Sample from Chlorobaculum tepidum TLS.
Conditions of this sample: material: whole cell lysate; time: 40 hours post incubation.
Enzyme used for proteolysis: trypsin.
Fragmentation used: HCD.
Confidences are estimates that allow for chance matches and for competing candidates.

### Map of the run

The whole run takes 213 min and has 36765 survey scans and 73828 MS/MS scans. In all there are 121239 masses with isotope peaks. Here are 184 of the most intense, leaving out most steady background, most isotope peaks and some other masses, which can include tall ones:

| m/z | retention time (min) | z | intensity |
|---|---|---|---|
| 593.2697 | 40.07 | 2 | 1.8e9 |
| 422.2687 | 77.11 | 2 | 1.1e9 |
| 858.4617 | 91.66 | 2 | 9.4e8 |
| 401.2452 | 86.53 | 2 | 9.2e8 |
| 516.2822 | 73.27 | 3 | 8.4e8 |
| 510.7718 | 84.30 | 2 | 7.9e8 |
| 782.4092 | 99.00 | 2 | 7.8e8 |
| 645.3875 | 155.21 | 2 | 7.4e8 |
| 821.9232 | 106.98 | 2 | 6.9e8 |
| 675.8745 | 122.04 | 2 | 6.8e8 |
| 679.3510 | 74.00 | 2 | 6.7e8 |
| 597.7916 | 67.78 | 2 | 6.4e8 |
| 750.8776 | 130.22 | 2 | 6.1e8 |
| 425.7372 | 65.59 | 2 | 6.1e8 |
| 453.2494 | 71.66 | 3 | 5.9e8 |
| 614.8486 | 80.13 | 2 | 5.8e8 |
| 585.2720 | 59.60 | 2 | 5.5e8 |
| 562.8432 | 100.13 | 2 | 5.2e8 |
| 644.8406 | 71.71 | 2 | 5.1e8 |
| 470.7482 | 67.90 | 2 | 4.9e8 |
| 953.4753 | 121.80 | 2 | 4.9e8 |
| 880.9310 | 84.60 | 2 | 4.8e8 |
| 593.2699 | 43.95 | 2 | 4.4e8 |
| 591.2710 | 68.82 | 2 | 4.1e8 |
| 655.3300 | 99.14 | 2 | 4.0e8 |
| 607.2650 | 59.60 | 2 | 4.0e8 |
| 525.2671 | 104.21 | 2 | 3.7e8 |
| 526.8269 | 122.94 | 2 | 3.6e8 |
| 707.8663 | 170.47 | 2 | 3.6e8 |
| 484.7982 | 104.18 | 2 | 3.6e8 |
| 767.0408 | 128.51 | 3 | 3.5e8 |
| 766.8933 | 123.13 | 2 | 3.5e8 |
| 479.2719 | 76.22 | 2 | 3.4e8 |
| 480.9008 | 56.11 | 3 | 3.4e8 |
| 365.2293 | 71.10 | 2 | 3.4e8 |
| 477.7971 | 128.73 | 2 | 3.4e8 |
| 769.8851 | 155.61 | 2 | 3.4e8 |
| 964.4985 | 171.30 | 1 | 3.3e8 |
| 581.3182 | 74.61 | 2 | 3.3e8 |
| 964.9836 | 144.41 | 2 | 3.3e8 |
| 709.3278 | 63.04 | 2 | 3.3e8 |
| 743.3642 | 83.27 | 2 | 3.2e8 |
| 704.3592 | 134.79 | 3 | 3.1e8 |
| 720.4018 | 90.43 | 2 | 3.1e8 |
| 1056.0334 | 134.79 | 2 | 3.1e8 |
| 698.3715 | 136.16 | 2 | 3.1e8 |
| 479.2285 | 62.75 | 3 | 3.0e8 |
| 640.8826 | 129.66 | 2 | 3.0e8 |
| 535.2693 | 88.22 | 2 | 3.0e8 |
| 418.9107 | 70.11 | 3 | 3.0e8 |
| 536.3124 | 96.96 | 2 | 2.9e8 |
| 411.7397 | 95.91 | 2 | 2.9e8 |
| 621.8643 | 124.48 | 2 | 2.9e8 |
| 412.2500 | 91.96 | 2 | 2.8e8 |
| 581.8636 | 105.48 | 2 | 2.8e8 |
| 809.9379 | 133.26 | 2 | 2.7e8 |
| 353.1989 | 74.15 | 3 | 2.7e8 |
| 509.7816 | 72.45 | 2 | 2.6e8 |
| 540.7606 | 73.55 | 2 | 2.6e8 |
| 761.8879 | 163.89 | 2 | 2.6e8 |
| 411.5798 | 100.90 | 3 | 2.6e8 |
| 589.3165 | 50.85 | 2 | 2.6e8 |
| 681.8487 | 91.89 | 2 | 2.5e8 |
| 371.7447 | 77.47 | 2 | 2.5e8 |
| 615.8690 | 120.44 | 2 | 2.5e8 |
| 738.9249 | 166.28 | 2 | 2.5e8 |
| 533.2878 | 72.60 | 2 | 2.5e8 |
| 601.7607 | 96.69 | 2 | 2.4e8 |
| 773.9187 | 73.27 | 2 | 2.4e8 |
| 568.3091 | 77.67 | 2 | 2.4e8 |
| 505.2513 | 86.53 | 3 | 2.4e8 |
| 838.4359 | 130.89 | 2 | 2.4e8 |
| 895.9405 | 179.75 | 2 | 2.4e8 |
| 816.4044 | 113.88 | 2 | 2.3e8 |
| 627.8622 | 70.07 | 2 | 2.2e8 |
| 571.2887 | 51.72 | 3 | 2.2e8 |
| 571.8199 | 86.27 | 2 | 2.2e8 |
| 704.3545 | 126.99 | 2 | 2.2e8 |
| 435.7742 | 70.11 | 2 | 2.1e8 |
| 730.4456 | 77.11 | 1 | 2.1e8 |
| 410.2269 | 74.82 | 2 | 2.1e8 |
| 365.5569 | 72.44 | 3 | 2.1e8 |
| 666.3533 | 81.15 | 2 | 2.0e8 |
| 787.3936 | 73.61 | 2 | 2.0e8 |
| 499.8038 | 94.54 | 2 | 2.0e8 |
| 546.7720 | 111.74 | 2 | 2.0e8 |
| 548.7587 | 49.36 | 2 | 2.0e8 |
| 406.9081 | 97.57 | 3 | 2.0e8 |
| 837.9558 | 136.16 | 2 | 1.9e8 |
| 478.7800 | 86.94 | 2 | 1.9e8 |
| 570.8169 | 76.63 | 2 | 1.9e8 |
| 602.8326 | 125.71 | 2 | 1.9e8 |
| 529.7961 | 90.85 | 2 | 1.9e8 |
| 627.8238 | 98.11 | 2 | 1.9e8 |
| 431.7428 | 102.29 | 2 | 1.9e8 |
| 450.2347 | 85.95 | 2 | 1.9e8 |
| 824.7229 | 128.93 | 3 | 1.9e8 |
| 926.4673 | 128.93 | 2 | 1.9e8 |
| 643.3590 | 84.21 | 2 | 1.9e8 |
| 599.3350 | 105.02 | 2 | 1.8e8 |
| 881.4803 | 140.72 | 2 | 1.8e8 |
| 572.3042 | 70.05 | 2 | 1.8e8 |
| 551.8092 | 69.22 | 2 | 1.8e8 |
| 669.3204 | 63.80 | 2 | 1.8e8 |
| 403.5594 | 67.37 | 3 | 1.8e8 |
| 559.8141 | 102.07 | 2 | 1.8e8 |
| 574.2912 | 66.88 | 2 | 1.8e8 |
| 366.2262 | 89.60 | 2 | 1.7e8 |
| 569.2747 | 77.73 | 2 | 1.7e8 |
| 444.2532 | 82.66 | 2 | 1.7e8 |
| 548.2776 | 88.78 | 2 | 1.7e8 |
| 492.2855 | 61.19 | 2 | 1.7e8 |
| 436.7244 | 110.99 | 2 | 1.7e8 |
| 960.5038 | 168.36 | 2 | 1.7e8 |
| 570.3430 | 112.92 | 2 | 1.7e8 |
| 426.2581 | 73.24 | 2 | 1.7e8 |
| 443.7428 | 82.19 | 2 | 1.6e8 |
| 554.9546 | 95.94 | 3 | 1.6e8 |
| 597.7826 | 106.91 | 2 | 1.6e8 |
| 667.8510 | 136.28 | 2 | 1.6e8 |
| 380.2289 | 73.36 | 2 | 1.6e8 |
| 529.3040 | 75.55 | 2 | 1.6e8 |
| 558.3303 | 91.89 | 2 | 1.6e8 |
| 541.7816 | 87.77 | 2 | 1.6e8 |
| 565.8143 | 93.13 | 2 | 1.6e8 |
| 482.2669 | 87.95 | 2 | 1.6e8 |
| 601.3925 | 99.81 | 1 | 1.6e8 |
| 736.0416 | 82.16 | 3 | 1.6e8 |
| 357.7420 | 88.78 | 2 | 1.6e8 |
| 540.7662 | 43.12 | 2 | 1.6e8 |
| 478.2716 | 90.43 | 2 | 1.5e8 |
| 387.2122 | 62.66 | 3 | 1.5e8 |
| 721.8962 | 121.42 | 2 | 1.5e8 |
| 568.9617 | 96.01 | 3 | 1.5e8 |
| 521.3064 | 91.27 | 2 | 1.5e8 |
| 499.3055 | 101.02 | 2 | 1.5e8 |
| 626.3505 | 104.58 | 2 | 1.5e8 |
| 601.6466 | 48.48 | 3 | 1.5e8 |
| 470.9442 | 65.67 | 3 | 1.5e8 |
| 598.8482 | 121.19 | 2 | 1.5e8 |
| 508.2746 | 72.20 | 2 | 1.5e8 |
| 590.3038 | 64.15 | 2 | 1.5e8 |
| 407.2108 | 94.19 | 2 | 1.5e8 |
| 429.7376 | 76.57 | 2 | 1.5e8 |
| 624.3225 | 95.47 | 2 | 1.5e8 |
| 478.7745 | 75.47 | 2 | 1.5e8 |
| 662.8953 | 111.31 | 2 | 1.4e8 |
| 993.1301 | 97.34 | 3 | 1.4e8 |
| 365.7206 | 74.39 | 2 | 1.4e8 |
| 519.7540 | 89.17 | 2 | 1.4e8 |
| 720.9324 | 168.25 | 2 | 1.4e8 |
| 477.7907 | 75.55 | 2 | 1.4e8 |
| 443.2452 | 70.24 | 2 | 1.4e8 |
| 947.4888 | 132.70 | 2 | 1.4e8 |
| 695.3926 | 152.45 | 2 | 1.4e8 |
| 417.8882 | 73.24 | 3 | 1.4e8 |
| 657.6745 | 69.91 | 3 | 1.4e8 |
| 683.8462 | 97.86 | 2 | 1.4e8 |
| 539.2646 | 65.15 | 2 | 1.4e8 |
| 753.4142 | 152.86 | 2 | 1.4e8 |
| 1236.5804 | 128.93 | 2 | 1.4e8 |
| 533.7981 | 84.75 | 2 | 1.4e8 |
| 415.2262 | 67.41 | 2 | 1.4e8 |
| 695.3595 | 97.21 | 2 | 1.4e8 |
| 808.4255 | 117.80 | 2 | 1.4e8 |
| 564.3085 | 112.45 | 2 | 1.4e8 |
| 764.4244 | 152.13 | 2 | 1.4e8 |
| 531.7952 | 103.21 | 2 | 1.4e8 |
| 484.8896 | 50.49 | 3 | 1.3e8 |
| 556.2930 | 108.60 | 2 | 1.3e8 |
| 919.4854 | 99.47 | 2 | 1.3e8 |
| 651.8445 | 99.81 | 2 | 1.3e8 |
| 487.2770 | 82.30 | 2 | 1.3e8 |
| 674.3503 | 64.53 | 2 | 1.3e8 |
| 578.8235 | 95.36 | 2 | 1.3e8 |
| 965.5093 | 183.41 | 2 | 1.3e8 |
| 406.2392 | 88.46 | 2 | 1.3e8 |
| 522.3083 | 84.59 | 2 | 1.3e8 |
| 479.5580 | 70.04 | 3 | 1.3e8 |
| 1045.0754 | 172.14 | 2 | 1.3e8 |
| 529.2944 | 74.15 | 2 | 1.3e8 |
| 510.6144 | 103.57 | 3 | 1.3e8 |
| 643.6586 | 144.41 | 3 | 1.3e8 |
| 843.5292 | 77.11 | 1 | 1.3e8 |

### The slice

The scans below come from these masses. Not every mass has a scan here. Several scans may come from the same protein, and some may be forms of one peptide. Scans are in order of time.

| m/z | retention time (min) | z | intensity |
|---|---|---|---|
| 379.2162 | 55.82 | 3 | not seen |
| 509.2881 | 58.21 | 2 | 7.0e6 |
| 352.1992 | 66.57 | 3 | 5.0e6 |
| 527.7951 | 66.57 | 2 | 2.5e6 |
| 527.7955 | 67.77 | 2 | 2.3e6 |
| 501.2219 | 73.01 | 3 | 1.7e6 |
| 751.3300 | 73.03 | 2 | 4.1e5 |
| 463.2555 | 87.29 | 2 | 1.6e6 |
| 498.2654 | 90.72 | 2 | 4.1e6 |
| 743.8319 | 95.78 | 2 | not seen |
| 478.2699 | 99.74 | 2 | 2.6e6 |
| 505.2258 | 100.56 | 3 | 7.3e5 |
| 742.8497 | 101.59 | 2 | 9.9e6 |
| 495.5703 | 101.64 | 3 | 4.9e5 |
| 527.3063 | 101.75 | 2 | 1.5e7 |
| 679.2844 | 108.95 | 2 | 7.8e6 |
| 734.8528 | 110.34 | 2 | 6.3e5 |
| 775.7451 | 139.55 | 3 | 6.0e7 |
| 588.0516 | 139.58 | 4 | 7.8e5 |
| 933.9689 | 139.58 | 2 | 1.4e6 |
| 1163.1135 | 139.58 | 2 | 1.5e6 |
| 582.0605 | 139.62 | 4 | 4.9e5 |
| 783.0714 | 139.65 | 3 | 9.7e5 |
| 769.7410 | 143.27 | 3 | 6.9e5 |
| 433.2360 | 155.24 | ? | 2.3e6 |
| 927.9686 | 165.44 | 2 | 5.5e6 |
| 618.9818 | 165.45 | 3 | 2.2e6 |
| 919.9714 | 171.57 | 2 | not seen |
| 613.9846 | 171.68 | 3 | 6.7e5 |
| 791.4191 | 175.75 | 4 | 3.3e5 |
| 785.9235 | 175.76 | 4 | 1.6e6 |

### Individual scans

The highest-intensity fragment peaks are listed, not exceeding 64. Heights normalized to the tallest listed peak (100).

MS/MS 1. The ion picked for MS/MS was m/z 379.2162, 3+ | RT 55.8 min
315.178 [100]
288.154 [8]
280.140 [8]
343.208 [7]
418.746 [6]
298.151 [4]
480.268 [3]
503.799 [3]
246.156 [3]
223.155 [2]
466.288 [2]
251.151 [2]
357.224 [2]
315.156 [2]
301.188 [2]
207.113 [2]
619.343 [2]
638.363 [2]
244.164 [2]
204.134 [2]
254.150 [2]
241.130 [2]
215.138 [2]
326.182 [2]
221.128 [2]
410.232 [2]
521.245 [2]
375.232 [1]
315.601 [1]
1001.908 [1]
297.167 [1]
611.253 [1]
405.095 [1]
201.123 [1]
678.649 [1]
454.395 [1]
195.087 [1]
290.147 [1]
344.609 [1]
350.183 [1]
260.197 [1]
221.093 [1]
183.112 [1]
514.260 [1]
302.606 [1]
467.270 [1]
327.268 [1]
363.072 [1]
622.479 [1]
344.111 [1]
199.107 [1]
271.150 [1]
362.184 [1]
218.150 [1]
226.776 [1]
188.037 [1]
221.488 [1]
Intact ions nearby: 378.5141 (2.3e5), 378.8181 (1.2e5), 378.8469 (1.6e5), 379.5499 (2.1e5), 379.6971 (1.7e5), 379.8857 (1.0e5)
Peak annotations: 246.16 [y2], 343.21 [y3], 480.27 [y4], 375.23 [y6(2+)], 418.75 [y7(2+)], 503.80 [y9(2+)], 326.18 [y3-17], 619.34 [y5-17], 410.23 [y7-17(2+)], 466.29 [y8-18(2+)], 638.36 [b6-18]
Sequences that fit: {"EGISIRHPAR": "confident"}
From: Magnesium-chelatase 38 kDa subunit (bchI, Q93SW1)

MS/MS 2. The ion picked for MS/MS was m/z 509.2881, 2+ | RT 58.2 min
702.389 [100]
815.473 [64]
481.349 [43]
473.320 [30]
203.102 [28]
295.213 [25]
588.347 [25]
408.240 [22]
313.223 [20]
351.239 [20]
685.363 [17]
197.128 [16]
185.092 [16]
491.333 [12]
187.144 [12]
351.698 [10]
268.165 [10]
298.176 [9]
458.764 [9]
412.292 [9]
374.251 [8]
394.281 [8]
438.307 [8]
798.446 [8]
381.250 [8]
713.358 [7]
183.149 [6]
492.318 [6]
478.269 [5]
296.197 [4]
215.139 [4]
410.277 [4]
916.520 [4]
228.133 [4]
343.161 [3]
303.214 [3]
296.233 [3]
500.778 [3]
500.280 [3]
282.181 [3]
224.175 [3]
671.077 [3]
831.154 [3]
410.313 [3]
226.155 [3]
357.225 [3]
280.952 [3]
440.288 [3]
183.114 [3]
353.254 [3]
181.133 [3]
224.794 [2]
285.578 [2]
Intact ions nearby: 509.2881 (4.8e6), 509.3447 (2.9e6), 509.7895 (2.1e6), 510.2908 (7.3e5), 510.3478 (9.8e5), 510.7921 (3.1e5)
Peak annotations: 303.21 [y2], 374.25 [y3], 473.32 [y4], 588.35 [y5], 702.39 [y6], 351.70 [y6(2+)], 815.47 [y7], 408.24 [y7(2+)], 916.52 [y8], 458.76 [y8(2+)], 203.10 [b2], 357.23 [y3-17], 685.36 [y6-17], 798.45 [y7-17], 185.09 [b2-18], 298.18 [b3-18], 500.28 [precursor-18(2+)], 500.78 [precursor-17(2+)], 187.14 [internal-TI-28], 197.13 [internal-TI-18], 215.14 [internal-TI], 228.13 [internal-IN], 343.16 [internal-IND]
Sequences that fit: {"TTINDVAKR": "confident"}
From: Magnesium-chelatase 38 kDa subunit (bchI, Q93SW1)

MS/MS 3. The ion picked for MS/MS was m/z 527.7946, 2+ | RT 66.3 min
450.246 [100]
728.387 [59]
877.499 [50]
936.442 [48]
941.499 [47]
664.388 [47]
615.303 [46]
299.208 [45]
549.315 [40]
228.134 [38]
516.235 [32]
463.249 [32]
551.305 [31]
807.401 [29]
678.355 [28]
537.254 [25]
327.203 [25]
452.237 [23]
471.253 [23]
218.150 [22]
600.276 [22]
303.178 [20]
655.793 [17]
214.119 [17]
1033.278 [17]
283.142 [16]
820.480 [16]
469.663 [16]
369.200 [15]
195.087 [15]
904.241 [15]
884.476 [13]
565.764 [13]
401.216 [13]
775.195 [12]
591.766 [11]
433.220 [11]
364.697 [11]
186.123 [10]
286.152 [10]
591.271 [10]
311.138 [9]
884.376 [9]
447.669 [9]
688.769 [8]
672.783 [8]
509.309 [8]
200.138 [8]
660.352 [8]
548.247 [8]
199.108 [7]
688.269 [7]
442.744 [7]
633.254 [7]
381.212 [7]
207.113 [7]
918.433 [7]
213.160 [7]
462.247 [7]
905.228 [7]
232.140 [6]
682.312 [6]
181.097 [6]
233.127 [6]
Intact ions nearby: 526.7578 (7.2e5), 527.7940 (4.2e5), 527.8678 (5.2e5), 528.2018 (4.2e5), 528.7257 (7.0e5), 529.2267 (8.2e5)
Peak annotations: 369.20 [y3], 516.24 [y4], 615.30 [y5], 728.39 [y6], 364.70 [y6(2+)], 884.48 [y8], 442.74 [y8(2+)], 941.50 [y9], 471.25 [y9(2+)], 228.13 [b3], 327.20 [b4], 452.24 [y4-64], 551.31 [y5-64], 664.39 [y6-64], 820.48 [y8-64], 877.50 [y9-64], 200.14 [a3], 299.21 [a4], 214.12 [internal-GGV]
Sequences that fit: {"IGGVLVM[Oxidation]GHR": "confident"}
From: Magnesium-chelatase 38 kDa subunit (bchI, Q93SW1)

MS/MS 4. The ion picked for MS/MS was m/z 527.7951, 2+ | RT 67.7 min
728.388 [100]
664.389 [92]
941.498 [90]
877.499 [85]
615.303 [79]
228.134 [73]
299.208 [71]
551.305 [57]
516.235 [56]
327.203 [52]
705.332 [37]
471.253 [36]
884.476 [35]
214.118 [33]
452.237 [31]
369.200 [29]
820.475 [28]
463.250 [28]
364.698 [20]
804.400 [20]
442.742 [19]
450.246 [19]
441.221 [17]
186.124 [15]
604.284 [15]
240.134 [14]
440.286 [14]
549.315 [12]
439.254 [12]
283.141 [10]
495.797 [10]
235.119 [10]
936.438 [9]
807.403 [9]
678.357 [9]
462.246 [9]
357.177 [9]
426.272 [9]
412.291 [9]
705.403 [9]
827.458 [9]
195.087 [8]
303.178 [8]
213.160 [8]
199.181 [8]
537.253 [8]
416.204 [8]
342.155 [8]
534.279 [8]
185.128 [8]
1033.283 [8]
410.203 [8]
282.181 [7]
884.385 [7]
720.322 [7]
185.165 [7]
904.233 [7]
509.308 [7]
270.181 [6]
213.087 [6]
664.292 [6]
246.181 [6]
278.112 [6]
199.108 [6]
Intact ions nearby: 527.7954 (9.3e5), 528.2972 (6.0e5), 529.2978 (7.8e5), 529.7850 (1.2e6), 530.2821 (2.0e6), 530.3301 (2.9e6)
The same precursor as scan 3. Recurring here: scan 3's y4, y5, y6, y6(2+), y8, y8(2+), y9 and y9(2+).
Peak annotations: 369.20 [y3], 516.24 [y4], 615.30 [y5], 728.39 [y6], 364.70 [y6(2+)], 827.46 [y7], 884.48 [y8], 442.74 [y8(2+)], 941.50 [y9], 471.25 [y9(2+)], 228.13 [b3], 327.20 [b4], 440.29 [b5], 452.24 [y4-64], 551.31 [y5-64], 664.39 [y6-64], 820.48 [y8-64], 877.50 [y9-64], 439.25 [y9-64(2+)], 299.21 [a4], 412.29 [a5], 495.80 [precursor-64(2+)], 185.17 [internal-VL-28], 195.09 [internal-GH], 213.16 [internal-VL], 214.12 [internal-GGV], 270.18 [internal-GVL]
Sequences that fit: {"IGGVLVM[Oxidation]GHR": "confident"}
From: Magnesium-chelatase 38 kDa subunit (bchI, Q93SW1)

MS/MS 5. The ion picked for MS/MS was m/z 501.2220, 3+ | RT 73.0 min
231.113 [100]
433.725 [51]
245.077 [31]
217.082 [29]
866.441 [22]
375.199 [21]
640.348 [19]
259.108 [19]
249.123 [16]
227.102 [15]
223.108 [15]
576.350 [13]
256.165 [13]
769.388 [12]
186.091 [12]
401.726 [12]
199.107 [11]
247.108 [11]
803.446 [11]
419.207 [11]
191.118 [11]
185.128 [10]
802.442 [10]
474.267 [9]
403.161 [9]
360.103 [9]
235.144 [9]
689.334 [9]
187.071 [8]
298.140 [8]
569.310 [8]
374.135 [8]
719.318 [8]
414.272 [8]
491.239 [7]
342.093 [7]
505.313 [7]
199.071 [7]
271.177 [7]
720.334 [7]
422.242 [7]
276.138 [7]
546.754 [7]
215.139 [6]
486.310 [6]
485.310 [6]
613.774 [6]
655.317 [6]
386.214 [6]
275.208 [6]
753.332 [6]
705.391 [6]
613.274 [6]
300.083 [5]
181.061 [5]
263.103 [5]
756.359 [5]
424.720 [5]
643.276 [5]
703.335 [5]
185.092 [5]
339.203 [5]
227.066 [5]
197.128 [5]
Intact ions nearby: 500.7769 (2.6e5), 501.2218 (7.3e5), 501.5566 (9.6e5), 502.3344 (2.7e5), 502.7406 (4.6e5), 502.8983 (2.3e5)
Peak annotations: 275.21 [y2], 422.24 [y3], 569.31 [y4], 640.35 [y5], 769.39 [y6], 866.44 [y7], 433.73 [y7(2+)], 491.24 [y8(2+)], 613.27 [y10(2+)], 505.31 [y4-64], 576.35 [y5-64], 705.39 [y6-64], 802.44 [y7-64], 401.73 [y7-64(2+)], 424.72 [y7-18(2+)], 546.75 [y9-18(2+)], 259.11 [b2-18], 374.14 [b3-18], 249.12 [a2], 298.14 [internal-PEA], 342.09 [internal-DED-18], 360.10 [internal-DED], 720.33 [internal-PEAFM[Oxidation]K], 613.77 [y10(2+) isotope]
Sequences that fit: {"EFDEDPEAFM[Oxidation]KK": "confident"}
From: Magnesium-chelatase 38 kDa subunit (bchI, Q93SW1)

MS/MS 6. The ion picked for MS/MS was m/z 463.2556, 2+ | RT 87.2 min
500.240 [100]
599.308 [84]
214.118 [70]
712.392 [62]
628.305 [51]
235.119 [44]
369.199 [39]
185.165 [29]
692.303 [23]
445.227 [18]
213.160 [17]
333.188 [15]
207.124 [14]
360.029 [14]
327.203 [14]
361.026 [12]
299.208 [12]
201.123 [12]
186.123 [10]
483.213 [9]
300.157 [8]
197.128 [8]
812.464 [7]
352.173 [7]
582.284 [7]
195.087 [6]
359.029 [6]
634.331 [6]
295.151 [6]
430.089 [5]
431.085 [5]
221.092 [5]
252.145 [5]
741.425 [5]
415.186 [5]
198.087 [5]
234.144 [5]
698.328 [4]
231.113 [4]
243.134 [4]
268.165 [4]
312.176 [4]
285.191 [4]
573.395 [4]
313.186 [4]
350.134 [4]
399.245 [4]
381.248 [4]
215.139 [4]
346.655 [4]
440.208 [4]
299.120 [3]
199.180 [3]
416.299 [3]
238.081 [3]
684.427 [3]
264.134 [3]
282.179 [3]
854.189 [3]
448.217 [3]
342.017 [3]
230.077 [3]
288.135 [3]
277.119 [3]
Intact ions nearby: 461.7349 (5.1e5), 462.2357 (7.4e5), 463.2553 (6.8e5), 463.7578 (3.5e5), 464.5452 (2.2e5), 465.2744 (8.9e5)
Compared with scan 3, the neutral mass is about 129.08 Da lighter. Shared peaks include that scan's y3. Moved by the same mass, divided by the ion's charge: scan 3's y6 to 599.31 (y5 here), y6(2+) to 300.16 (y5(2+) here).
Peak annotations: 312.18 [y2], 369.20 [y3], 500.24 [y4], 599.31 [y5], 300.16 [y5(2+)], 712.39 [y6], 214.12 [b3], 327.20 [b4], 295.15 [y2-17], 352.17 [y3-17], 483.21 [y4-17], 582.28 [y5-17], 186.12 [a3], 299.21 [a4], 185.17 [internal-VL-28], 195.09 [internal-GH], 213.16 [internal-VL]
Sequences that fit: {"GGVLVMGHR": "confident"}
From: Magnesium-chelatase 38 kDa subunit (bchI, Q93SW1)

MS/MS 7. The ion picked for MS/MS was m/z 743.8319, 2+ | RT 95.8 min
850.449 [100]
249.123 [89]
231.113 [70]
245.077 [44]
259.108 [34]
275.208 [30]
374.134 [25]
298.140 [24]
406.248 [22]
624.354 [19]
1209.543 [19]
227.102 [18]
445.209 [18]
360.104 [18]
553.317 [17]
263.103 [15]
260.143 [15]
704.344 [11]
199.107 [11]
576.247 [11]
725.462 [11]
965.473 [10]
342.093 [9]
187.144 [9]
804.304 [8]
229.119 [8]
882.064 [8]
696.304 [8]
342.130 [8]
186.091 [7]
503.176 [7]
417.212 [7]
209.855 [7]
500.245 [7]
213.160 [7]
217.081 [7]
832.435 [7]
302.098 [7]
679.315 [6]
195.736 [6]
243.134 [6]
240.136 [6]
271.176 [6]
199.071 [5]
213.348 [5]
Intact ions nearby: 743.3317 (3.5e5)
Peak annotations: 275.21 [y2], 406.25 [y3], 553.32 [y4], 624.35 [y5], 850.45 [y7], 965.47 [y8], 1209.54 [y10], 832.44 [y7-18], 417.21 [y7-17(2+)], 259.11 [b2-18], 374.13 [b3-18], 503.18 [b4-18], 249.12 [a2], 199.11 [internal-PE-28], 217.08 [internal-DE-28], 227.10 [internal-PE], 245.08 [internal-DE], 260.14 [internal-MK], 263.10 [internal-FD], 298.14 [internal-PEA], 342.09 [internal-DED-18], 342.13 [internal-EDP], 360.10 [internal-DED], 445.21 [internal-PEAF], 576.25 [internal-PEAFM], 704.34 [internal-PEAFMK]
Sequences that fit: {"EFDEDPEAFMKK at M+1": "confident"}
From: Magnesium-chelatase 38 kDa subunit (bchI, Q93SW1)

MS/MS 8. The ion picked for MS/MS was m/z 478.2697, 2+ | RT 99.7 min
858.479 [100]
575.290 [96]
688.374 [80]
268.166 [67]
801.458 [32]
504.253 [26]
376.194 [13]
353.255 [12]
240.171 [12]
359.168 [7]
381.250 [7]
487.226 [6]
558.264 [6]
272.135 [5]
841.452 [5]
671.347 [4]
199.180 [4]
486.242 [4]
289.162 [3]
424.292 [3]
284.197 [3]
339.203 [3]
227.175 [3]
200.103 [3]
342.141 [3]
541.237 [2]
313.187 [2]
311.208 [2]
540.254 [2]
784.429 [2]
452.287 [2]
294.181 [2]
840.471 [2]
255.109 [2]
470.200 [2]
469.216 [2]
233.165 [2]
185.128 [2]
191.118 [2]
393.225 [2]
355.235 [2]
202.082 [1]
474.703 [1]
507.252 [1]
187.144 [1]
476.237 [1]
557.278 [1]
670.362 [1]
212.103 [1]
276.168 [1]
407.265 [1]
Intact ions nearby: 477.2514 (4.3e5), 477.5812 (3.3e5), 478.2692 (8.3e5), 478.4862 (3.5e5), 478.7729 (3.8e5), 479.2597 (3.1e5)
Peak annotations: 289.16 [y2], 376.19 [y3], 504.25 [y4], 575.29 [y5], 688.37 [y6], 801.46 [y7], 858.48 [y8], 268.17 [b3], 381.25 [b4], 452.29 [b5], 272.14 [y2-17], 359.17 [y3-17], 486.24 [y4-18], 487.23 [y4-17], 557.28 [y5-18], 558.26 [y5-17], 670.36 [y6-18], 671.35 [y6-17], 784.43 [y7-17], 840.47 [y8-18], 841.45 [y8-17], 240.17 [a3], 353.26 [a4], 424.29 [a5], 185.13 [internal-LA], 199.18 [internal-LL-28], 200.10 [internal-AQ], 202.08 [internal-SN], 227.18 [internal-LL], 284.20 [internal-GLL], 313.19 [internal-LAQ], 355.24 [internal-GLLA]
Sequences that fit: {"PGLLAQSNR": "confident"}
From: Magnesium-chelatase 38 kDa subunit (bchI, Q93SW1)

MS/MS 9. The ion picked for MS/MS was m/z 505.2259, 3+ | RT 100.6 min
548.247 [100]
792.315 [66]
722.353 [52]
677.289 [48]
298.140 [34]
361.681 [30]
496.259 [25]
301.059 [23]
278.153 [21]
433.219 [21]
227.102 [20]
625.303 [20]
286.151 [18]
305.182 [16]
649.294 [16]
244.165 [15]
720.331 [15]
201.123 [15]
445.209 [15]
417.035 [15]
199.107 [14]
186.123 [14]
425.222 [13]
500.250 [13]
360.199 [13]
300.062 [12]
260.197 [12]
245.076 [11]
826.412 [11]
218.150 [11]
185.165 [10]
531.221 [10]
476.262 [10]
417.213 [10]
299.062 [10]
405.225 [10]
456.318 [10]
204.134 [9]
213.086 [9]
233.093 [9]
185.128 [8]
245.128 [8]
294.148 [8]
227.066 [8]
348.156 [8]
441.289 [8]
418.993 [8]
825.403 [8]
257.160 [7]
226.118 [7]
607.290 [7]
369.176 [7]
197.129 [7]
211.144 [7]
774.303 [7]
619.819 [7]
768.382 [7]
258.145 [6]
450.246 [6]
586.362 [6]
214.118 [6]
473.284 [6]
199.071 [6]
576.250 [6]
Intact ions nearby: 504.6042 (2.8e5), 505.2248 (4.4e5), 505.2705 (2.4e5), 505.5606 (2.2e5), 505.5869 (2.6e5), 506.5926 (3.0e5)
Peak annotations: 278.15 [y2], 425.22 [y3], 496.26 [y4], 625.30 [y5], 722.35 [y6], 361.68 [y6(2+)], 286.15 [b2], 433.22 [b3], 548.25 [b4], 677.29 [b5], 792.32 [b6], 607.29 [y5-18], 531.22 [b4-17], 774.30 [b6-18], 405.23 [a3], 649.29 [a5], 199.11 [internal-PE-28], 213.09 [internal-DP], 227.07 [internal-DE-18], 227.10 [internal-PE], 245.08 [internal-DE], 298.14 [internal-PEA], 348.16 [internal-EAF], 445.21 [internal-PEAF], 576.25 [internal-PEAFM]
Sequences that fit: {"REFDEDPEAFMK": "confident"}
From: Magnesium-chelatase 38 kDa subunit (bchI, Q93SW1)

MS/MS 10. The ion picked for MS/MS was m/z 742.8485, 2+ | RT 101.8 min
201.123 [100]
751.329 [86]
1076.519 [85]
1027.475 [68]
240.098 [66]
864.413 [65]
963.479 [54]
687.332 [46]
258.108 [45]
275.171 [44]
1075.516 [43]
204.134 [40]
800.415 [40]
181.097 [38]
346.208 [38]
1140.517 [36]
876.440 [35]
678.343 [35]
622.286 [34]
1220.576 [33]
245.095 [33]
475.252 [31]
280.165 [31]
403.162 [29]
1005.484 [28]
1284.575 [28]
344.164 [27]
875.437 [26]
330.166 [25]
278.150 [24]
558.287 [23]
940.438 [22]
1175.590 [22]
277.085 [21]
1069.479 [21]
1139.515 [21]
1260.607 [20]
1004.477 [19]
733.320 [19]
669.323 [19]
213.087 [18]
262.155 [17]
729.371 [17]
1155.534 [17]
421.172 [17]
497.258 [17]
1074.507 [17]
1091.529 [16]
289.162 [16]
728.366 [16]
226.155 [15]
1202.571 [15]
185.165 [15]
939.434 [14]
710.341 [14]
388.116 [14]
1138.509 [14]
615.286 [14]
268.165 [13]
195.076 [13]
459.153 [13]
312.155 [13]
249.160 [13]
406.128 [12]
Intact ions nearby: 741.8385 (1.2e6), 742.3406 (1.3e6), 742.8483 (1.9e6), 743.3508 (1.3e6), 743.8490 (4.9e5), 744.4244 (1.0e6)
Peak annotations: 204.13 [y2], 275.17 [y3], 346.21 [y4], 475.25 [y5], 622.29 [y6], 751.33 [y7], 864.41 [y8], 1027.48 [y9], 1155.53 [y10], 1284.58 [y11], 201.12 [b2], 330.17 [b3], 558.29 [y6-64], 687.33 [y7-64], 733.32 [y7-18], 800.42 [y8-64], 963.48 [y9-64], 1091.53 [y10-64], 1138.51 [y10-17], 1220.58 [y11-64], 312.16 [b3-18], 388.12 [internal-EM[Oxidation]E-18], 403.16 [internal-EQY-18], 406.13 [internal-EM[Oxidation]E], 421.17 [internal-EQY]
Sequences that fit: {"TVEQYIEM[Oxidation]EAAGK": "confident"}
From: Magnesium-chelatase 38 kDa subunit (bchI, Q93SW1)

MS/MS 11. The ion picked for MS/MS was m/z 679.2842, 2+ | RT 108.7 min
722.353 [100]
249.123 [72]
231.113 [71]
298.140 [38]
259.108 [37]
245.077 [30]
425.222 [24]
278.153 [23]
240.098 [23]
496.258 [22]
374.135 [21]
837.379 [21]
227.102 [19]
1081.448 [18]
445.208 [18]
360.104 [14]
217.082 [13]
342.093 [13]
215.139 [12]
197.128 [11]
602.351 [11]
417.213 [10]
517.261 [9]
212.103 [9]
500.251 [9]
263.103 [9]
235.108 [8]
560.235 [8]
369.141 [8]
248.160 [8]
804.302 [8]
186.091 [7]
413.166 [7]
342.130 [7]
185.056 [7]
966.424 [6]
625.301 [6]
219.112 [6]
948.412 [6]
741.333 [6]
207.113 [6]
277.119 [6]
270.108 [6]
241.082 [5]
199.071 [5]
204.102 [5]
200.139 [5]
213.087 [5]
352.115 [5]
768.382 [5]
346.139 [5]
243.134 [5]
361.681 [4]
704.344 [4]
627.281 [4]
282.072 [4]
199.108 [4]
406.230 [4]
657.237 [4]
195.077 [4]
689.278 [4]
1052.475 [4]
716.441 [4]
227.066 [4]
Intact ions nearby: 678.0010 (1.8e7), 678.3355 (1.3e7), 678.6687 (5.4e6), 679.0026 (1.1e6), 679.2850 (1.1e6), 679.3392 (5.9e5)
Relative to scan 9, this peptide measures about 156.10 Da lighter. The peaks in common include scan 9's y2, y3, y4, y5, y6 and y6(2+). Moved by the same mass: that scan's b3 to 277.12 (b2 here).
Peak annotations: 278.15 [y2], 425.22 [y3], 496.26 [y4], 625.30 [y5], 722.35 [y6], 361.68 [y6(2+)], 837.38 [y7], 966.42 [y8], 1081.45 [y9], 277.12 [b2], 704.34 [y6-18], 948.41 [y8-18], 259.11 [b2-18], 374.14 [b3-18], 249.12 [a2], 199.11 [internal-PE-28], 213.09 [internal-DP], 217.08 [internal-DE-28], 219.11 [internal-AF], 227.07 [internal-DE-18], 227.10 [internal-PE], 235.11 [internal-FD-28], 245.08 [internal-DE], 263.10 [internal-FD], 298.14 [internal-PEA], 342.09 [internal-DED-18], 342.13 [internal-EDP], 360.10 [internal-DED], 413.17 [internal-DPEA], 445.21 [internal-PEAF]
Sequences that fit: {"EFDEDPEAFMK": "confident"}
From: Magnesium-chelatase 38 kDa subunit (bchI, Q93SW1)

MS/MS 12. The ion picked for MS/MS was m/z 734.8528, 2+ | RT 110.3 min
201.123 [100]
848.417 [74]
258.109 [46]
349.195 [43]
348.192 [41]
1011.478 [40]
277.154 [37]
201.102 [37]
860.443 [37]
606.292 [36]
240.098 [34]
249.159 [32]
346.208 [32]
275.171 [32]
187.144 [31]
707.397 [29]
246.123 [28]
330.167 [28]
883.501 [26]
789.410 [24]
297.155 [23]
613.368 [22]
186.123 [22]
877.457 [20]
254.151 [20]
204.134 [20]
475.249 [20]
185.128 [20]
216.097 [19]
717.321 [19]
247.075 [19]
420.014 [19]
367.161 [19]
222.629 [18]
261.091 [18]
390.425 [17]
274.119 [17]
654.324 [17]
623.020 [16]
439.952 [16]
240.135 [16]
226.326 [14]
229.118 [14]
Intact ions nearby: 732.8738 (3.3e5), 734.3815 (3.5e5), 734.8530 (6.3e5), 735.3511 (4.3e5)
Against scan 10, the neutral mass is about 15.99 Da lighter. Recurring here: that scan's b2, b3, y2, y3, y4 and y5. Moved by the same mass: that scan's y6 to 606.29, y8 to 848.42, y9 to 1011.48.
Peak annotations: 204.13 [y2], 275.17 [y3], 346.21 [y4], 475.25 [y5], 606.29 [y6], 848.42 [y8], 1011.48 [y9], 201.12 [b2], 330.17 [b3], 186.12 [y2-18], 717.32 [y7-18]
Sequences that fit: {"TVEQYIEMEAAGK": "confident"}
From: Magnesium-chelatase 38 kDa subunit (bchI, Q93SW1)

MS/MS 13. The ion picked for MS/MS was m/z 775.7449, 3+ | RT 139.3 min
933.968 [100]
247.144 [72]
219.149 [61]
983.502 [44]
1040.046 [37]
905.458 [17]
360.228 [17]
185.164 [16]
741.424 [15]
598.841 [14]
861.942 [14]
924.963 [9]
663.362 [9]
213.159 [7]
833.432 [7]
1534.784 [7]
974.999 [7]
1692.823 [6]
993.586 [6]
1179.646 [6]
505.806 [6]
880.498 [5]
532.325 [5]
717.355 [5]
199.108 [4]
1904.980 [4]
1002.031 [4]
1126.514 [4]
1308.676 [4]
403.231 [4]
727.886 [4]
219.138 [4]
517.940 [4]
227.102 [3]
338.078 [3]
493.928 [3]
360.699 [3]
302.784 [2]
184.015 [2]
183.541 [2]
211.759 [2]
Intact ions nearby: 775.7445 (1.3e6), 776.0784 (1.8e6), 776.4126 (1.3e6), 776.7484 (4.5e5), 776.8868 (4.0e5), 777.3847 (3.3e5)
Peak annotations: 403.23 [y3], 741.42 [y6], 505.81 [y8(2+)], 598.84 [y10(2+)], 663.36 [y11(2+)], 727.89 [y12(2+)], 833.43 [y14(2+)], 861.94 [y15(2+)], 933.97 [y17(2+)], 983.50 [y18(2+)], 1040.05 [y19(2+)], 247.14 [b2], 360.23 [b3], 905.46 [b17(2+)], 880.50 [y7-17], 993.59 [y8-17], 1179.65 [y10-17], 1534.78 [y13-17], 924.96 [y17-18(2+)], 1904.98 [b18-18], 219.15 [a2], 185.16 [internal-VL-28], 199.11 [internal-PE-28], 213.16 [internal-VL], 227.10 [internal-PE]
Sequences that fit: {"FVLVGSGNPEEGELRPQLLDR": "confident"}
From: Magnesium-chelatase 38 kDa subunit (bchI, Q93SW1)

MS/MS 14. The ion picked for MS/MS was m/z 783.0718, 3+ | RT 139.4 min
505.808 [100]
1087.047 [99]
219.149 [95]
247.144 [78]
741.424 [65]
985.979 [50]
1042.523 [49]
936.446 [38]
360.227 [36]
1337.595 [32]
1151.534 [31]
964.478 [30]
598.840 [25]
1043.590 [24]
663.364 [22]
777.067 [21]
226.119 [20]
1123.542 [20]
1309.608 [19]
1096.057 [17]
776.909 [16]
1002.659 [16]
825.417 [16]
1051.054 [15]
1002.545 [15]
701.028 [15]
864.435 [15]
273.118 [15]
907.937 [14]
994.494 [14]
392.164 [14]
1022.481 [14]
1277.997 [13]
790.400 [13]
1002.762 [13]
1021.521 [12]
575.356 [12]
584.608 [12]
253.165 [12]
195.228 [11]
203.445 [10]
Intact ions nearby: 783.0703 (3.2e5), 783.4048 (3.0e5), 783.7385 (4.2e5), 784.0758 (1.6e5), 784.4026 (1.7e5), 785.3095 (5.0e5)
Peak annotations: 741.42 [y6], 505.81 [y8(2+)], 598.84 [y10(2+)], 663.36 [y11(2+)], 994.49 [y18(2+)], 701.03 [y19(3+)], 247.14 [b2], 360.23 [b3], 1022.48 [b10], 1151.53 [b11], 1337.60 [b13], 1087.05 [b20(2+)], 273.12 [y2-17], 936.45 [y17-17(2+)], 985.98 [y18-17(2+)], 1042.52 [y19-17(2+)], 907.94 [b17-17(2+)], 964.48 [b18-17(2+)], 219.15 [a2], 1123.54 [a11], 1309.61 [a13], 777.07 [precursor-18(3+)], 226.12 [internal-PQ]
Sequences that fit: {"FVLVGSGNPEEGELRPQLLDR, carrying a sodium ion in place of a proton (+21.982 Da) at an undetermined site": "tentative"}
From: Magnesium-chelatase 38 kDa subunit (bchI, Q93SW1), if the peptide is right

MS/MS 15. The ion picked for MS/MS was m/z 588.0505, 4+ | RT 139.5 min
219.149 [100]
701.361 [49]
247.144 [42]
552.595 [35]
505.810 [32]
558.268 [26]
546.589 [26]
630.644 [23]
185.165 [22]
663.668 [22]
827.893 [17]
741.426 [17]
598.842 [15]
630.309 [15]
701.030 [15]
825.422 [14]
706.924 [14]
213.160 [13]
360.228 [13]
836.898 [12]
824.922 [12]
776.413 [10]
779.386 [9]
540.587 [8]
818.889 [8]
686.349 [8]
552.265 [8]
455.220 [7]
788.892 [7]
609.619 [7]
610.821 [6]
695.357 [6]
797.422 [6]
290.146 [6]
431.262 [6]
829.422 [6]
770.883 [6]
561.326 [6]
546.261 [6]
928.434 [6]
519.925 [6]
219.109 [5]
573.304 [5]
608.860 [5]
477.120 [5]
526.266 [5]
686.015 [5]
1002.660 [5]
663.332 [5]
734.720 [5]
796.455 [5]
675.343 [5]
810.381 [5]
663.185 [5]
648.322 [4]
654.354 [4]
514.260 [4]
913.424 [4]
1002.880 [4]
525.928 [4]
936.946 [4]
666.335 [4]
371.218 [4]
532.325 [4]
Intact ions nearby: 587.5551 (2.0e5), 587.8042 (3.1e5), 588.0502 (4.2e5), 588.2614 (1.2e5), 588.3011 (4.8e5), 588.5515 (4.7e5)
Peak annotations: 290.15 [y2], 741.43 [y6], 371.22 [y6(2+)], 505.81 [y8(2+)], 598.84 [y10(2+)], 675.34 [y11(2+)], 525.93 [y13(3+)], 247.14 [b2], 360.23 [b3], 561.33 [y9-18(2+)], 666.34 [y11-18(2+)], 779.39 [y13-18(2+)], 836.90 [y14-17(2+)], 936.95 [y17-18(2+)], 219.15 [a2], 526.27 [y13(3+) isotope]
Sequences that fit: {"FVLVGSGNPEEGELRPQLLDR plus an aluminium ion in place of three protons (+23.958 Da), site not determined": "tentative"}
From: Magnesium-chelatase 38 kDa subunit (bchI, Q93SW1), if the peptide is right

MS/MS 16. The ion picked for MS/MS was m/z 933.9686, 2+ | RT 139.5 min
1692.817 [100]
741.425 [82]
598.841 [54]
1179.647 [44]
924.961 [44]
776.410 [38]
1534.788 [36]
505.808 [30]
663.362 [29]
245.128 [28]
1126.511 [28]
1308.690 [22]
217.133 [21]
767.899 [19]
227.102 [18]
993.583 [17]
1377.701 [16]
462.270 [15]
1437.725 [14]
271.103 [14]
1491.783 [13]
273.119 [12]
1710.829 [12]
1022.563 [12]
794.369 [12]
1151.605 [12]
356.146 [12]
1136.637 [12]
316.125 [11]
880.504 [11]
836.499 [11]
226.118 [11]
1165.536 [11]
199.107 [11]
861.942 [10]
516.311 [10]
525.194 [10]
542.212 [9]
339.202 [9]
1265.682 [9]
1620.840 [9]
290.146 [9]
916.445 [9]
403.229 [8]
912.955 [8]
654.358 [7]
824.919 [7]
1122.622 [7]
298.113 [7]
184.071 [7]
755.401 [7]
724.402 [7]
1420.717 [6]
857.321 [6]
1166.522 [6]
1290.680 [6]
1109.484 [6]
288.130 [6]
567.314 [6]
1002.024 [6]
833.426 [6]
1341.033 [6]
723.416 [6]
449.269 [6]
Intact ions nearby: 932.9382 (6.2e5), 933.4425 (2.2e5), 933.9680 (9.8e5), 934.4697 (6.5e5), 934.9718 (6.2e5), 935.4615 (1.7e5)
Relative to scan 13, this peptide measures about 458.29 Da lighter. The two peak together, so the shorter may have broken off the longer in the ion source. The peaks in common include scan 13's y3, y6, y8(2+), y10(2+), y11(2+), y14(2+) and y15(2+).
Peak annotations: 290.15 [y2], 403.23 [y3], 516.31 [y4], 741.43 [y6], 505.81 [y8(2+)], 598.84 [y10(2+)], 663.36 [y11(2+)], 776.41 [y13(2+)], 833.43 [y14(2+)], 861.94 [y15(2+)], 316.13 [b4], 857.32 [b9], 1126.51 [b11], 1692.82 [b16], 273.12 [y2-17], 723.42 [y6-18], 724.40 [y6-17], 880.50 [y7-17], 993.58 [y8-17], 1122.62 [y9-17], 1179.65 [y10-17], 1308.69 [y11-17], 654.36 [y11-18(2+)], 1437.73 [y12-17], 1534.79 [y13-17], 767.90 [y13-17(2+)], 824.92 [y14-17(2+)], 184.07 [b3-18], 298.11 [b4-18], 525.19 [b6-17], 1109.48 [b11-17], 288.13 [a4], 924.96 [precursor-18(2+)], 199.11 [internal-PE-28], 226.12 [internal-PQ], 227.10 [internal-PE], 339.20 [internal-PQL], 356.15 [internal-PEE], 542.21 [internal-PEEGE], 567.31 [internal-PQLLD]
Sequences that fit: {"GSGNPEEGELRPQLLDR": "confident"}
From: Magnesium-chelatase 38 kDa subunit (bchI, Q93SW1)

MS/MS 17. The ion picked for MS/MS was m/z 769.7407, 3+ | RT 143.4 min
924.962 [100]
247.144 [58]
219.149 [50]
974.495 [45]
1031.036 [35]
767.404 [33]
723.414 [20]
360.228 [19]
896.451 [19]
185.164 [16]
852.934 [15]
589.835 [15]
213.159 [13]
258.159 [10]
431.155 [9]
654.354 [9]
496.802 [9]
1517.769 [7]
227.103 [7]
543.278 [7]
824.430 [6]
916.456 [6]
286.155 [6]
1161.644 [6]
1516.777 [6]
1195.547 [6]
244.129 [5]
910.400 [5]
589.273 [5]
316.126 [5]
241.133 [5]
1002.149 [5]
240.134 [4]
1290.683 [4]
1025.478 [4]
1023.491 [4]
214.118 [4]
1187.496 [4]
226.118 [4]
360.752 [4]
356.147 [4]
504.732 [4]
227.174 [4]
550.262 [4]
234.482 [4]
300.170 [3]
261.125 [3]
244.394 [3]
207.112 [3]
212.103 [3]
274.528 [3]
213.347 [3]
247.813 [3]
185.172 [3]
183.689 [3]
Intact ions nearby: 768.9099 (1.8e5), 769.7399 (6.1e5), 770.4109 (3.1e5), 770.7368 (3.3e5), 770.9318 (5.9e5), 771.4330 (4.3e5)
Compared with scan 13, this peptide measures about 18.01 Da lighter. Shared peaks include that scan's b2 and b3. Moved by the same mass, divided by the ion's charge: that scan's y6 to 723.41, y8(2+) to 496.80, y10(2+) to 589.84, y11(2+) to 654.35, y14(2+) to 824.43.
Peak annotations: 723.41 [y6], 496.80 [y8(2+)], 589.84 [y10(2+)], 654.35 [y11(2+)], 767.40 [y13(2+)], 824.43 [y14(2+)], 852.93 [y15(2+)], 896.45 [y16(2+)], 924.96 [y17(2+)], 974.50 [y18(2+)], 1031.04 [y19(2+)], 247.14 [b2], 360.23 [b3], 1161.64 [y10-17], 1290.68 [y11-17], 1516.78 [y13-17], 916.46 [y17-17(2+)], 219.15 [a2], 185.16 [internal-VL-28], 212.10 [internal-NP], 213.16 [internal-VL], 226.12 [internal-PQ], 227.10 [internal-PE], 227.17 [internal-LL], 244.13 [internal-VGS], 316.13 [internal-GSGN], 356.15 [internal-PEE], 1517.77 [y13-17 isotope]
Sequences that fit: {"FVLVGSGNPEEGELRPQLLD[Dehydrated]R": "leaning"}
From: Magnesium-chelatase 38 kDa subunit (bchI, Q93SW1), if the peptide is right

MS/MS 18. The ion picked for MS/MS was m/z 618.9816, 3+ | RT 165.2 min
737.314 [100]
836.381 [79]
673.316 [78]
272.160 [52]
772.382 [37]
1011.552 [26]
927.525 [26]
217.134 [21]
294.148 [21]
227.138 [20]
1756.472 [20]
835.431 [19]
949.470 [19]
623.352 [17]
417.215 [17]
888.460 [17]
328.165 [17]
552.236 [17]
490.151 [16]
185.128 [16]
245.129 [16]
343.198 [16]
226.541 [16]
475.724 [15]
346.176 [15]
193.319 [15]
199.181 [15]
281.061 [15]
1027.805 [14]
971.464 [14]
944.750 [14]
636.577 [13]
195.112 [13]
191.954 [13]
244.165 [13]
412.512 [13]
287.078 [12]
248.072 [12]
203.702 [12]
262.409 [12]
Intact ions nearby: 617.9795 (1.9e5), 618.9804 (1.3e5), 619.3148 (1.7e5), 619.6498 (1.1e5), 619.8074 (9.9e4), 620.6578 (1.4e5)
Peak annotations: 294.15 [y2], 552.24 [y4], 737.31 [y6], 836.38 [y7], 949.47 [y8], 272.16 [b3], 343.20 [b4], 835.43 [b8], 673.32 [y6-64], 772.38 [y7-64], 888.46 [b9-18], 244.17 [a3], 328.17 [internal-PFT-18], 346.18 [internal-PFT], 417.22 [internal-PFTA]
Sequences that fit: {"SALAFPFTAIVGQEEM[Oxidation]K": "confident"}
From: Magnesium-chelatase 38 kDa subunit (bchI, Q93SW1)

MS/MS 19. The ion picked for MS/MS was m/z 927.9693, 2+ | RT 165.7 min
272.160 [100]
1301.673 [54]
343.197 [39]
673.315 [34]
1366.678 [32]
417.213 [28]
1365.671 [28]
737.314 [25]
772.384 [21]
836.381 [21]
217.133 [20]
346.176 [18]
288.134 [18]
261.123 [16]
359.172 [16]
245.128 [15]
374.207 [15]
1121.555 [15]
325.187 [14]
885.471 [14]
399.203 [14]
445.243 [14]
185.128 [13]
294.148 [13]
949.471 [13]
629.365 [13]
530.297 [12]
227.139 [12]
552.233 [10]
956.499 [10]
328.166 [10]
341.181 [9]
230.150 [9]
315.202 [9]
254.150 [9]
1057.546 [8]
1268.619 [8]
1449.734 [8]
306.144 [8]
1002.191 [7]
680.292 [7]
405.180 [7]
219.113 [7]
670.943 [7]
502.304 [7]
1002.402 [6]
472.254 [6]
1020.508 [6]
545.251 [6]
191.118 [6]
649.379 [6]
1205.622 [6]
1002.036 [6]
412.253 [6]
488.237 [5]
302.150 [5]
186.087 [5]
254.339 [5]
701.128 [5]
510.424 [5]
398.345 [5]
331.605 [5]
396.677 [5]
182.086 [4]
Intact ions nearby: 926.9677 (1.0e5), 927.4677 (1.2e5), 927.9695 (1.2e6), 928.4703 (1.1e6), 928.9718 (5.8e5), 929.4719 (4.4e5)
The same neutral mass as scan 18, in a different charge state. Shared peaks include that scan's b3, b4, y2, y4, y6, y7 and y8.
Peak annotations: 294.15 [y2], 552.23 [y4], 680.29 [y5], 737.31 [y6], 836.38 [y7], 949.47 [y8], 1020.51 [y9], 1121.56 [y10], 1268.62 [y11], 1365.67 [y12], 272.16 [b3], 343.20 [b4], 230.15 [y2-64], 405.18 [y3-18], 488.24 [y4-64], 673.32 [y6-64], 772.38 [y7-64], 885.47 [y8-64], 956.50 [y9-64], 1057.55 [y10-64], 1301.67 [y12-64], 254.15 [b3-18], 325.19 [b4-18], 472.25 [b5-18], 315.20 [a4], 328.17 [internal-PFT-18], 346.18 [internal-PFT], 417.21 [internal-PFTA], 530.30 [internal-PFTAI], 629.37 [internal-PFTAIV], 1366.68 [y12 isotope]
Sequences that fit: {"SALAFPFTAIVGQEEM[Oxidation]K": "confident"}
From: Magnesium-chelatase 38 kDa subunit (bchI, Q93SW1)

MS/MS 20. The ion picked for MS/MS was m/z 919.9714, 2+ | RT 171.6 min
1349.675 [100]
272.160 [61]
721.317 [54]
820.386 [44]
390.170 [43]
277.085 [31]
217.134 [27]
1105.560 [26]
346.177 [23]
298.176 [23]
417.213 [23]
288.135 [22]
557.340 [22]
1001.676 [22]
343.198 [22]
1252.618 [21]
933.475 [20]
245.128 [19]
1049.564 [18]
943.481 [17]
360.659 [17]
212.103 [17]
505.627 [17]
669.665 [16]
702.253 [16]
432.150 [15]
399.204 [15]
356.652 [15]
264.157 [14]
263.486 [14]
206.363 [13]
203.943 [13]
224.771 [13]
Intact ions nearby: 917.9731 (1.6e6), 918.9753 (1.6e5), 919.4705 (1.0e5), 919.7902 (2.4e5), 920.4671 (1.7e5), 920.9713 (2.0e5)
Relative to scan 18, this peptide measures about 15.99 Da lighter. Recurring here: that scan's b3 and b4. Shifted by that mass: scan 18's y6 to 721.32, y7 to 820.39, y8 to 933.48.
Peak annotations: 721.32 [y6], 820.39 [y7], 933.48 [y8], 1105.56 [y10], 1252.62 [y11], 1349.68 [y12], 272.16 [b3], 343.20 [b4], 390.17 [y3-17], 217.13 [internal-FP-28], 245.13 [internal-FP], 346.18 [internal-PFT], 417.21 [internal-PFTA]
Sequences that fit: {"SALAFPFTAIVGQEEMK": "confident"}
From: Magnesium-chelatase 38 kDa subunit (bchI, Q93SW1)

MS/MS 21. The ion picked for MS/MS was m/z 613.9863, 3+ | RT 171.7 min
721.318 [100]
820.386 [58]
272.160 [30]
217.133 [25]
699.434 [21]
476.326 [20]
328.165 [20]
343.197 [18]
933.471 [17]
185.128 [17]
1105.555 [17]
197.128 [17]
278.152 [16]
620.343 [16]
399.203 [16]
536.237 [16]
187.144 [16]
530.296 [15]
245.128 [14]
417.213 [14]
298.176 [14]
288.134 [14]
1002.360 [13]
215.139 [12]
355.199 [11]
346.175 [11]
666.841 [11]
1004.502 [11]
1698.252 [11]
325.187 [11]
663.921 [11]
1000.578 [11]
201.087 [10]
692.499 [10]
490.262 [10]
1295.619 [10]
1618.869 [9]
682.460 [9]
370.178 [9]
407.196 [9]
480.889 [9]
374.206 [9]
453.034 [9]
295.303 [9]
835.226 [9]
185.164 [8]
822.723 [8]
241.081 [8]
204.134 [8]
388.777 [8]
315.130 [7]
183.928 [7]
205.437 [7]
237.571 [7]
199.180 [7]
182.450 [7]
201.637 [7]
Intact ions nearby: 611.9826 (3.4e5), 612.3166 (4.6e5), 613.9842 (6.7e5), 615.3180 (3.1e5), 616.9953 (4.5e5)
Peak annotations: 278.15 [y2], 407.20 [y3], 536.24 [y4], 721.32 [y6], 820.39 [y7], 933.47 [y8], 1004.50 [y9], 1105.56 [y10], 272.16 [b3], 343.20 [b4], 490.26 [b5], 325.19 [b4-18], 315.13 [internal-GQE], 328.17 [internal-PFT-18], 346.18 [internal-PFT], 417.21 [internal-PFTA], 530.30 [internal-PFTAI]
Sequences that fit: {"SALAFPFTAIVGQEEMK at M+1": "confident"}
From: Magnesium-chelatase 38 kDa subunit (bchI, Q93SW1)

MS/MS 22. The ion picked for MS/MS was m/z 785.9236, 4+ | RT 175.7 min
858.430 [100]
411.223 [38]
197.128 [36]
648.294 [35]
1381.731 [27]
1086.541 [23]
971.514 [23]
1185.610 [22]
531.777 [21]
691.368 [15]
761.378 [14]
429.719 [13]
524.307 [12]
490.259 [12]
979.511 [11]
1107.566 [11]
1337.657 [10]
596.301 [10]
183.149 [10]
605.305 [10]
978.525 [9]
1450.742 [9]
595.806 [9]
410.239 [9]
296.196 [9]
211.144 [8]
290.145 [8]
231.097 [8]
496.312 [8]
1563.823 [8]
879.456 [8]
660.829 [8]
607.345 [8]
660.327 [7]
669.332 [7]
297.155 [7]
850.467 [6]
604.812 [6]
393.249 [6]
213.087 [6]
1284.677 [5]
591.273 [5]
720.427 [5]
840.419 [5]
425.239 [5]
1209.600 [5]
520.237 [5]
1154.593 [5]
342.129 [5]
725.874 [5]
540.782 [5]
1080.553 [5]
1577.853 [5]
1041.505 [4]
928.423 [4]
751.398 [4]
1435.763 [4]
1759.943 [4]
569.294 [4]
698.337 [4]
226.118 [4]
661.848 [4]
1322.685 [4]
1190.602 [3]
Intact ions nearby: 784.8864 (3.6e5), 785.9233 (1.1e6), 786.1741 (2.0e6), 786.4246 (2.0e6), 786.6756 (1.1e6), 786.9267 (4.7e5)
Peak annotations: 290.15 [y2], 520.24 [y4], 591.27 [y5], 648.29 [y6], 761.38 [y7], 858.43 [y8], 429.72 [y8(2+)], 971.51 [y9], 1086.54 [y10], 1185.61 [y11], 1284.68 [y12], 1381.73 [y13], 691.37 [y13(2+)], 1577.85 [y15], 226.12 [b3], 297.16 [b4], 410.24 [b5], 879.46 [b9], 978.53 [b10], 1107.57 [b11], 604.81 [b12(2+)], 1337.66 [b13], 669.33 [b13(2+)], 1450.74 [b14], 725.87 [b14(2+)], 1563.82 [b15], 1759.94 [b17], 840.42 [y8-18], 1190.60 [b12-18], 595.81 [b12-18(2+)], 596.30 [b12-17(2+)], 660.33 [b13-18(2+)], 183.15 [internal-IP-28], 197.13 [internal-PV], 211.14 [internal-IP], 213.09 [internal-ET-18], 231.10 [internal-ET], 296.20 [internal-VPV], 342.13 [internal-PED], 393.25 [internal-PVPV], 411.22 [internal-PVVD], 425.24 [internal-VDLP], 524.31 [internal-PVVDL], 569.29 [internal-PLGATE], 607.35 [internal-PVPVVD], 660.83 [b13-18(2+) isotope]
Sequences that fit: {"GAPAIKPEDVETELIPVPVVDLPLGATEDR": "confident"}
From: Magnesium-chelatase 38 kDa subunit (bchI, Q93SW1)

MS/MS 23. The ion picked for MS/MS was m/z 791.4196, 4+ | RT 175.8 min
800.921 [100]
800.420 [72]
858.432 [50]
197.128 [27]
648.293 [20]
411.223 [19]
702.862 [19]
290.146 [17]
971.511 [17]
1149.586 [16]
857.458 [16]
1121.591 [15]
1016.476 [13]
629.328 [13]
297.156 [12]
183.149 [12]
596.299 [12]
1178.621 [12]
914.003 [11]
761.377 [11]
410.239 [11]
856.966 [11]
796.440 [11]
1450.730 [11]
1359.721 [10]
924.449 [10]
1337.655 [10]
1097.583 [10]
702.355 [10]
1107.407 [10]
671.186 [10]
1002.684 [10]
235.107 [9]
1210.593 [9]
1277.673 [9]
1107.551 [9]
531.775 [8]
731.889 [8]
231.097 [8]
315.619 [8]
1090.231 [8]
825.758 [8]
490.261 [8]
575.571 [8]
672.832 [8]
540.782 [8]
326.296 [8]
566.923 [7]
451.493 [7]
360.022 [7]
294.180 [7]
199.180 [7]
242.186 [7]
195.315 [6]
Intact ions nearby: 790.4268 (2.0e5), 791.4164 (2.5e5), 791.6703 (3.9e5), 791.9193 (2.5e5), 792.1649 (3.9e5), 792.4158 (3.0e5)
Peak annotations: 290.15 [y2], 648.29 [y6], 761.38 [y7], 858.43 [y8], 971.51 [y9], 702.36 [y13(2+)], 800.42 [y15(2+)], 856.97 [y16(2+)], 297.16 [b4], 410.24 [b5], 1107.55 [b11], 1337.66 [b13], 1450.73 [b14], 596.30 [b12-17(2+)], 1277.67 [b25-18(2+)], 294.18 [internal-PVP], 629.33 [internal-PVPVVD[Cation:Na]], 800.92 [y15(2+) isotope]
Sequences that fit: {"GAPAIKPEDVETELIPVPVVDLPLGATEDR with a sodium ion in place of a proton (+21.982 Da); the site is not settled": "tentative"}
From: Magnesium-chelatase 38 kDa subunit (bchI, Q93SW1), if the peptide is right

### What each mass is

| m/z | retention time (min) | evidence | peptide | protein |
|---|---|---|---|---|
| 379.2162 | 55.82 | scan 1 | EGISIRHPAR | bchI |
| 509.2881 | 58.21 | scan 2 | TTINDVAKR | bchI |
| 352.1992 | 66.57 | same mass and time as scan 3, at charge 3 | IGGVLVM[Oxidation]GHR | bchI |
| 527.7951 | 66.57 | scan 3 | IGGVLVM[Oxidation]GHR | bchI |
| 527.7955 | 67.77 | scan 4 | IGGVLVM[Oxidation]GHR | bchI |
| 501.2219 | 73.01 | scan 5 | EFDEDPEAFM[Oxidation]KK | bchI |
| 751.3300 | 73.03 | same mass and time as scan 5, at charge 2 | EFDEDPEAFM[Oxidation]KK | bchI |
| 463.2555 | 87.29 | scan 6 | GGVLVMGHR | bchI |
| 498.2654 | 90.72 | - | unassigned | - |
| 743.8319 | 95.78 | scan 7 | EFDEDPEAFMKK at M+1 | bchI |
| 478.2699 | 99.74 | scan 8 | PGLLAQSNR | bchI |
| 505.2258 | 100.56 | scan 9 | REFDEDPEAFMK | bchI |
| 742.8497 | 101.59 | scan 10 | TVEQYIEM[Oxidation]EAAGK | bchI |
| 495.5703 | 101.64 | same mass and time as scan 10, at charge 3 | TVEQYIEM[Oxidation]EAAGK | bchI |
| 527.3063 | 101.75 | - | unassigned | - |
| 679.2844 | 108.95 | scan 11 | EFDEDPEAFMK | bchI |
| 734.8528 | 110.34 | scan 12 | TVEQYIEMEAAGK | bchI |
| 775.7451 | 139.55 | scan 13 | FVLVGSGNPEEGELRPQLLDR | bchI |
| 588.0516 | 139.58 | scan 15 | FVLVGSGNPEEGELRPQLLDR with an aluminium ion in place of three protons (+23.958 Da) (unlocalised) (only a guess) | bchI, if the peptide is right |
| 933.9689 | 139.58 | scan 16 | GSGNPEEGELRPQLLDR | bchI |
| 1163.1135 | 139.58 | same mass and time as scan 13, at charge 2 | FVLVGSGNPEEGELRPQLLDR | bchI |
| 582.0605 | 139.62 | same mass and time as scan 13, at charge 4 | FVLVGSGNPEEGELRPQLLDR | bchI |
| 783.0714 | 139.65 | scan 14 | FVLVGSGNPEEGELRPQLLDR and a sodium ion in place of a proton (+21.982 Da), position not fixed by the fragments (only a guess) | bchI, if the peptide is right |
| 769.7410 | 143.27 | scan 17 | FVLVGSGNPEEGELRPQLLD[Dehydrated]R (uncertain) | bchI, if the peptide is right |
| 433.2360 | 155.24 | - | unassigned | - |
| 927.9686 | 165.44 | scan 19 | SALAFPFTAIVGQEEM[Oxidation]K | bchI |
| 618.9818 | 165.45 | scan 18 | SALAFPFTAIVGQEEM[Oxidation]K | bchI |
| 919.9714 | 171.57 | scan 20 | SALAFPFTAIVGQEEMK | bchI |
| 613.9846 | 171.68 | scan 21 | SALAFPFTAIVGQEEMK at M+1 | bchI |
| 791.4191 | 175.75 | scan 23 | GAPAIKPEDVETELIPVPVVDLPLGATEDR plus a sodium ion in place of a proton (+21.982 Da), site not determined (only a guess) | bchI, if the peptide is right |
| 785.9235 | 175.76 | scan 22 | GAPAIKPEDVETELIPVPVVDLPLGATEDR | bchI |

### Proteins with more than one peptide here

- Scans 1, 2, 3, 4, 5, 6, 7, 8, 9, 10, 11, 12, 13, 16, 18, 19, 20, 21 and 22: 13 peptides of Magnesium-chelatase 38 kDa subunit (bchI, Q93SW1). These scans cover residues 45-61, 73-82, 111-153, 173-181, 214-244, 252-260 and 268-280 of its 392 residues. Scans 14, 15, 17 and 23 may belong here too.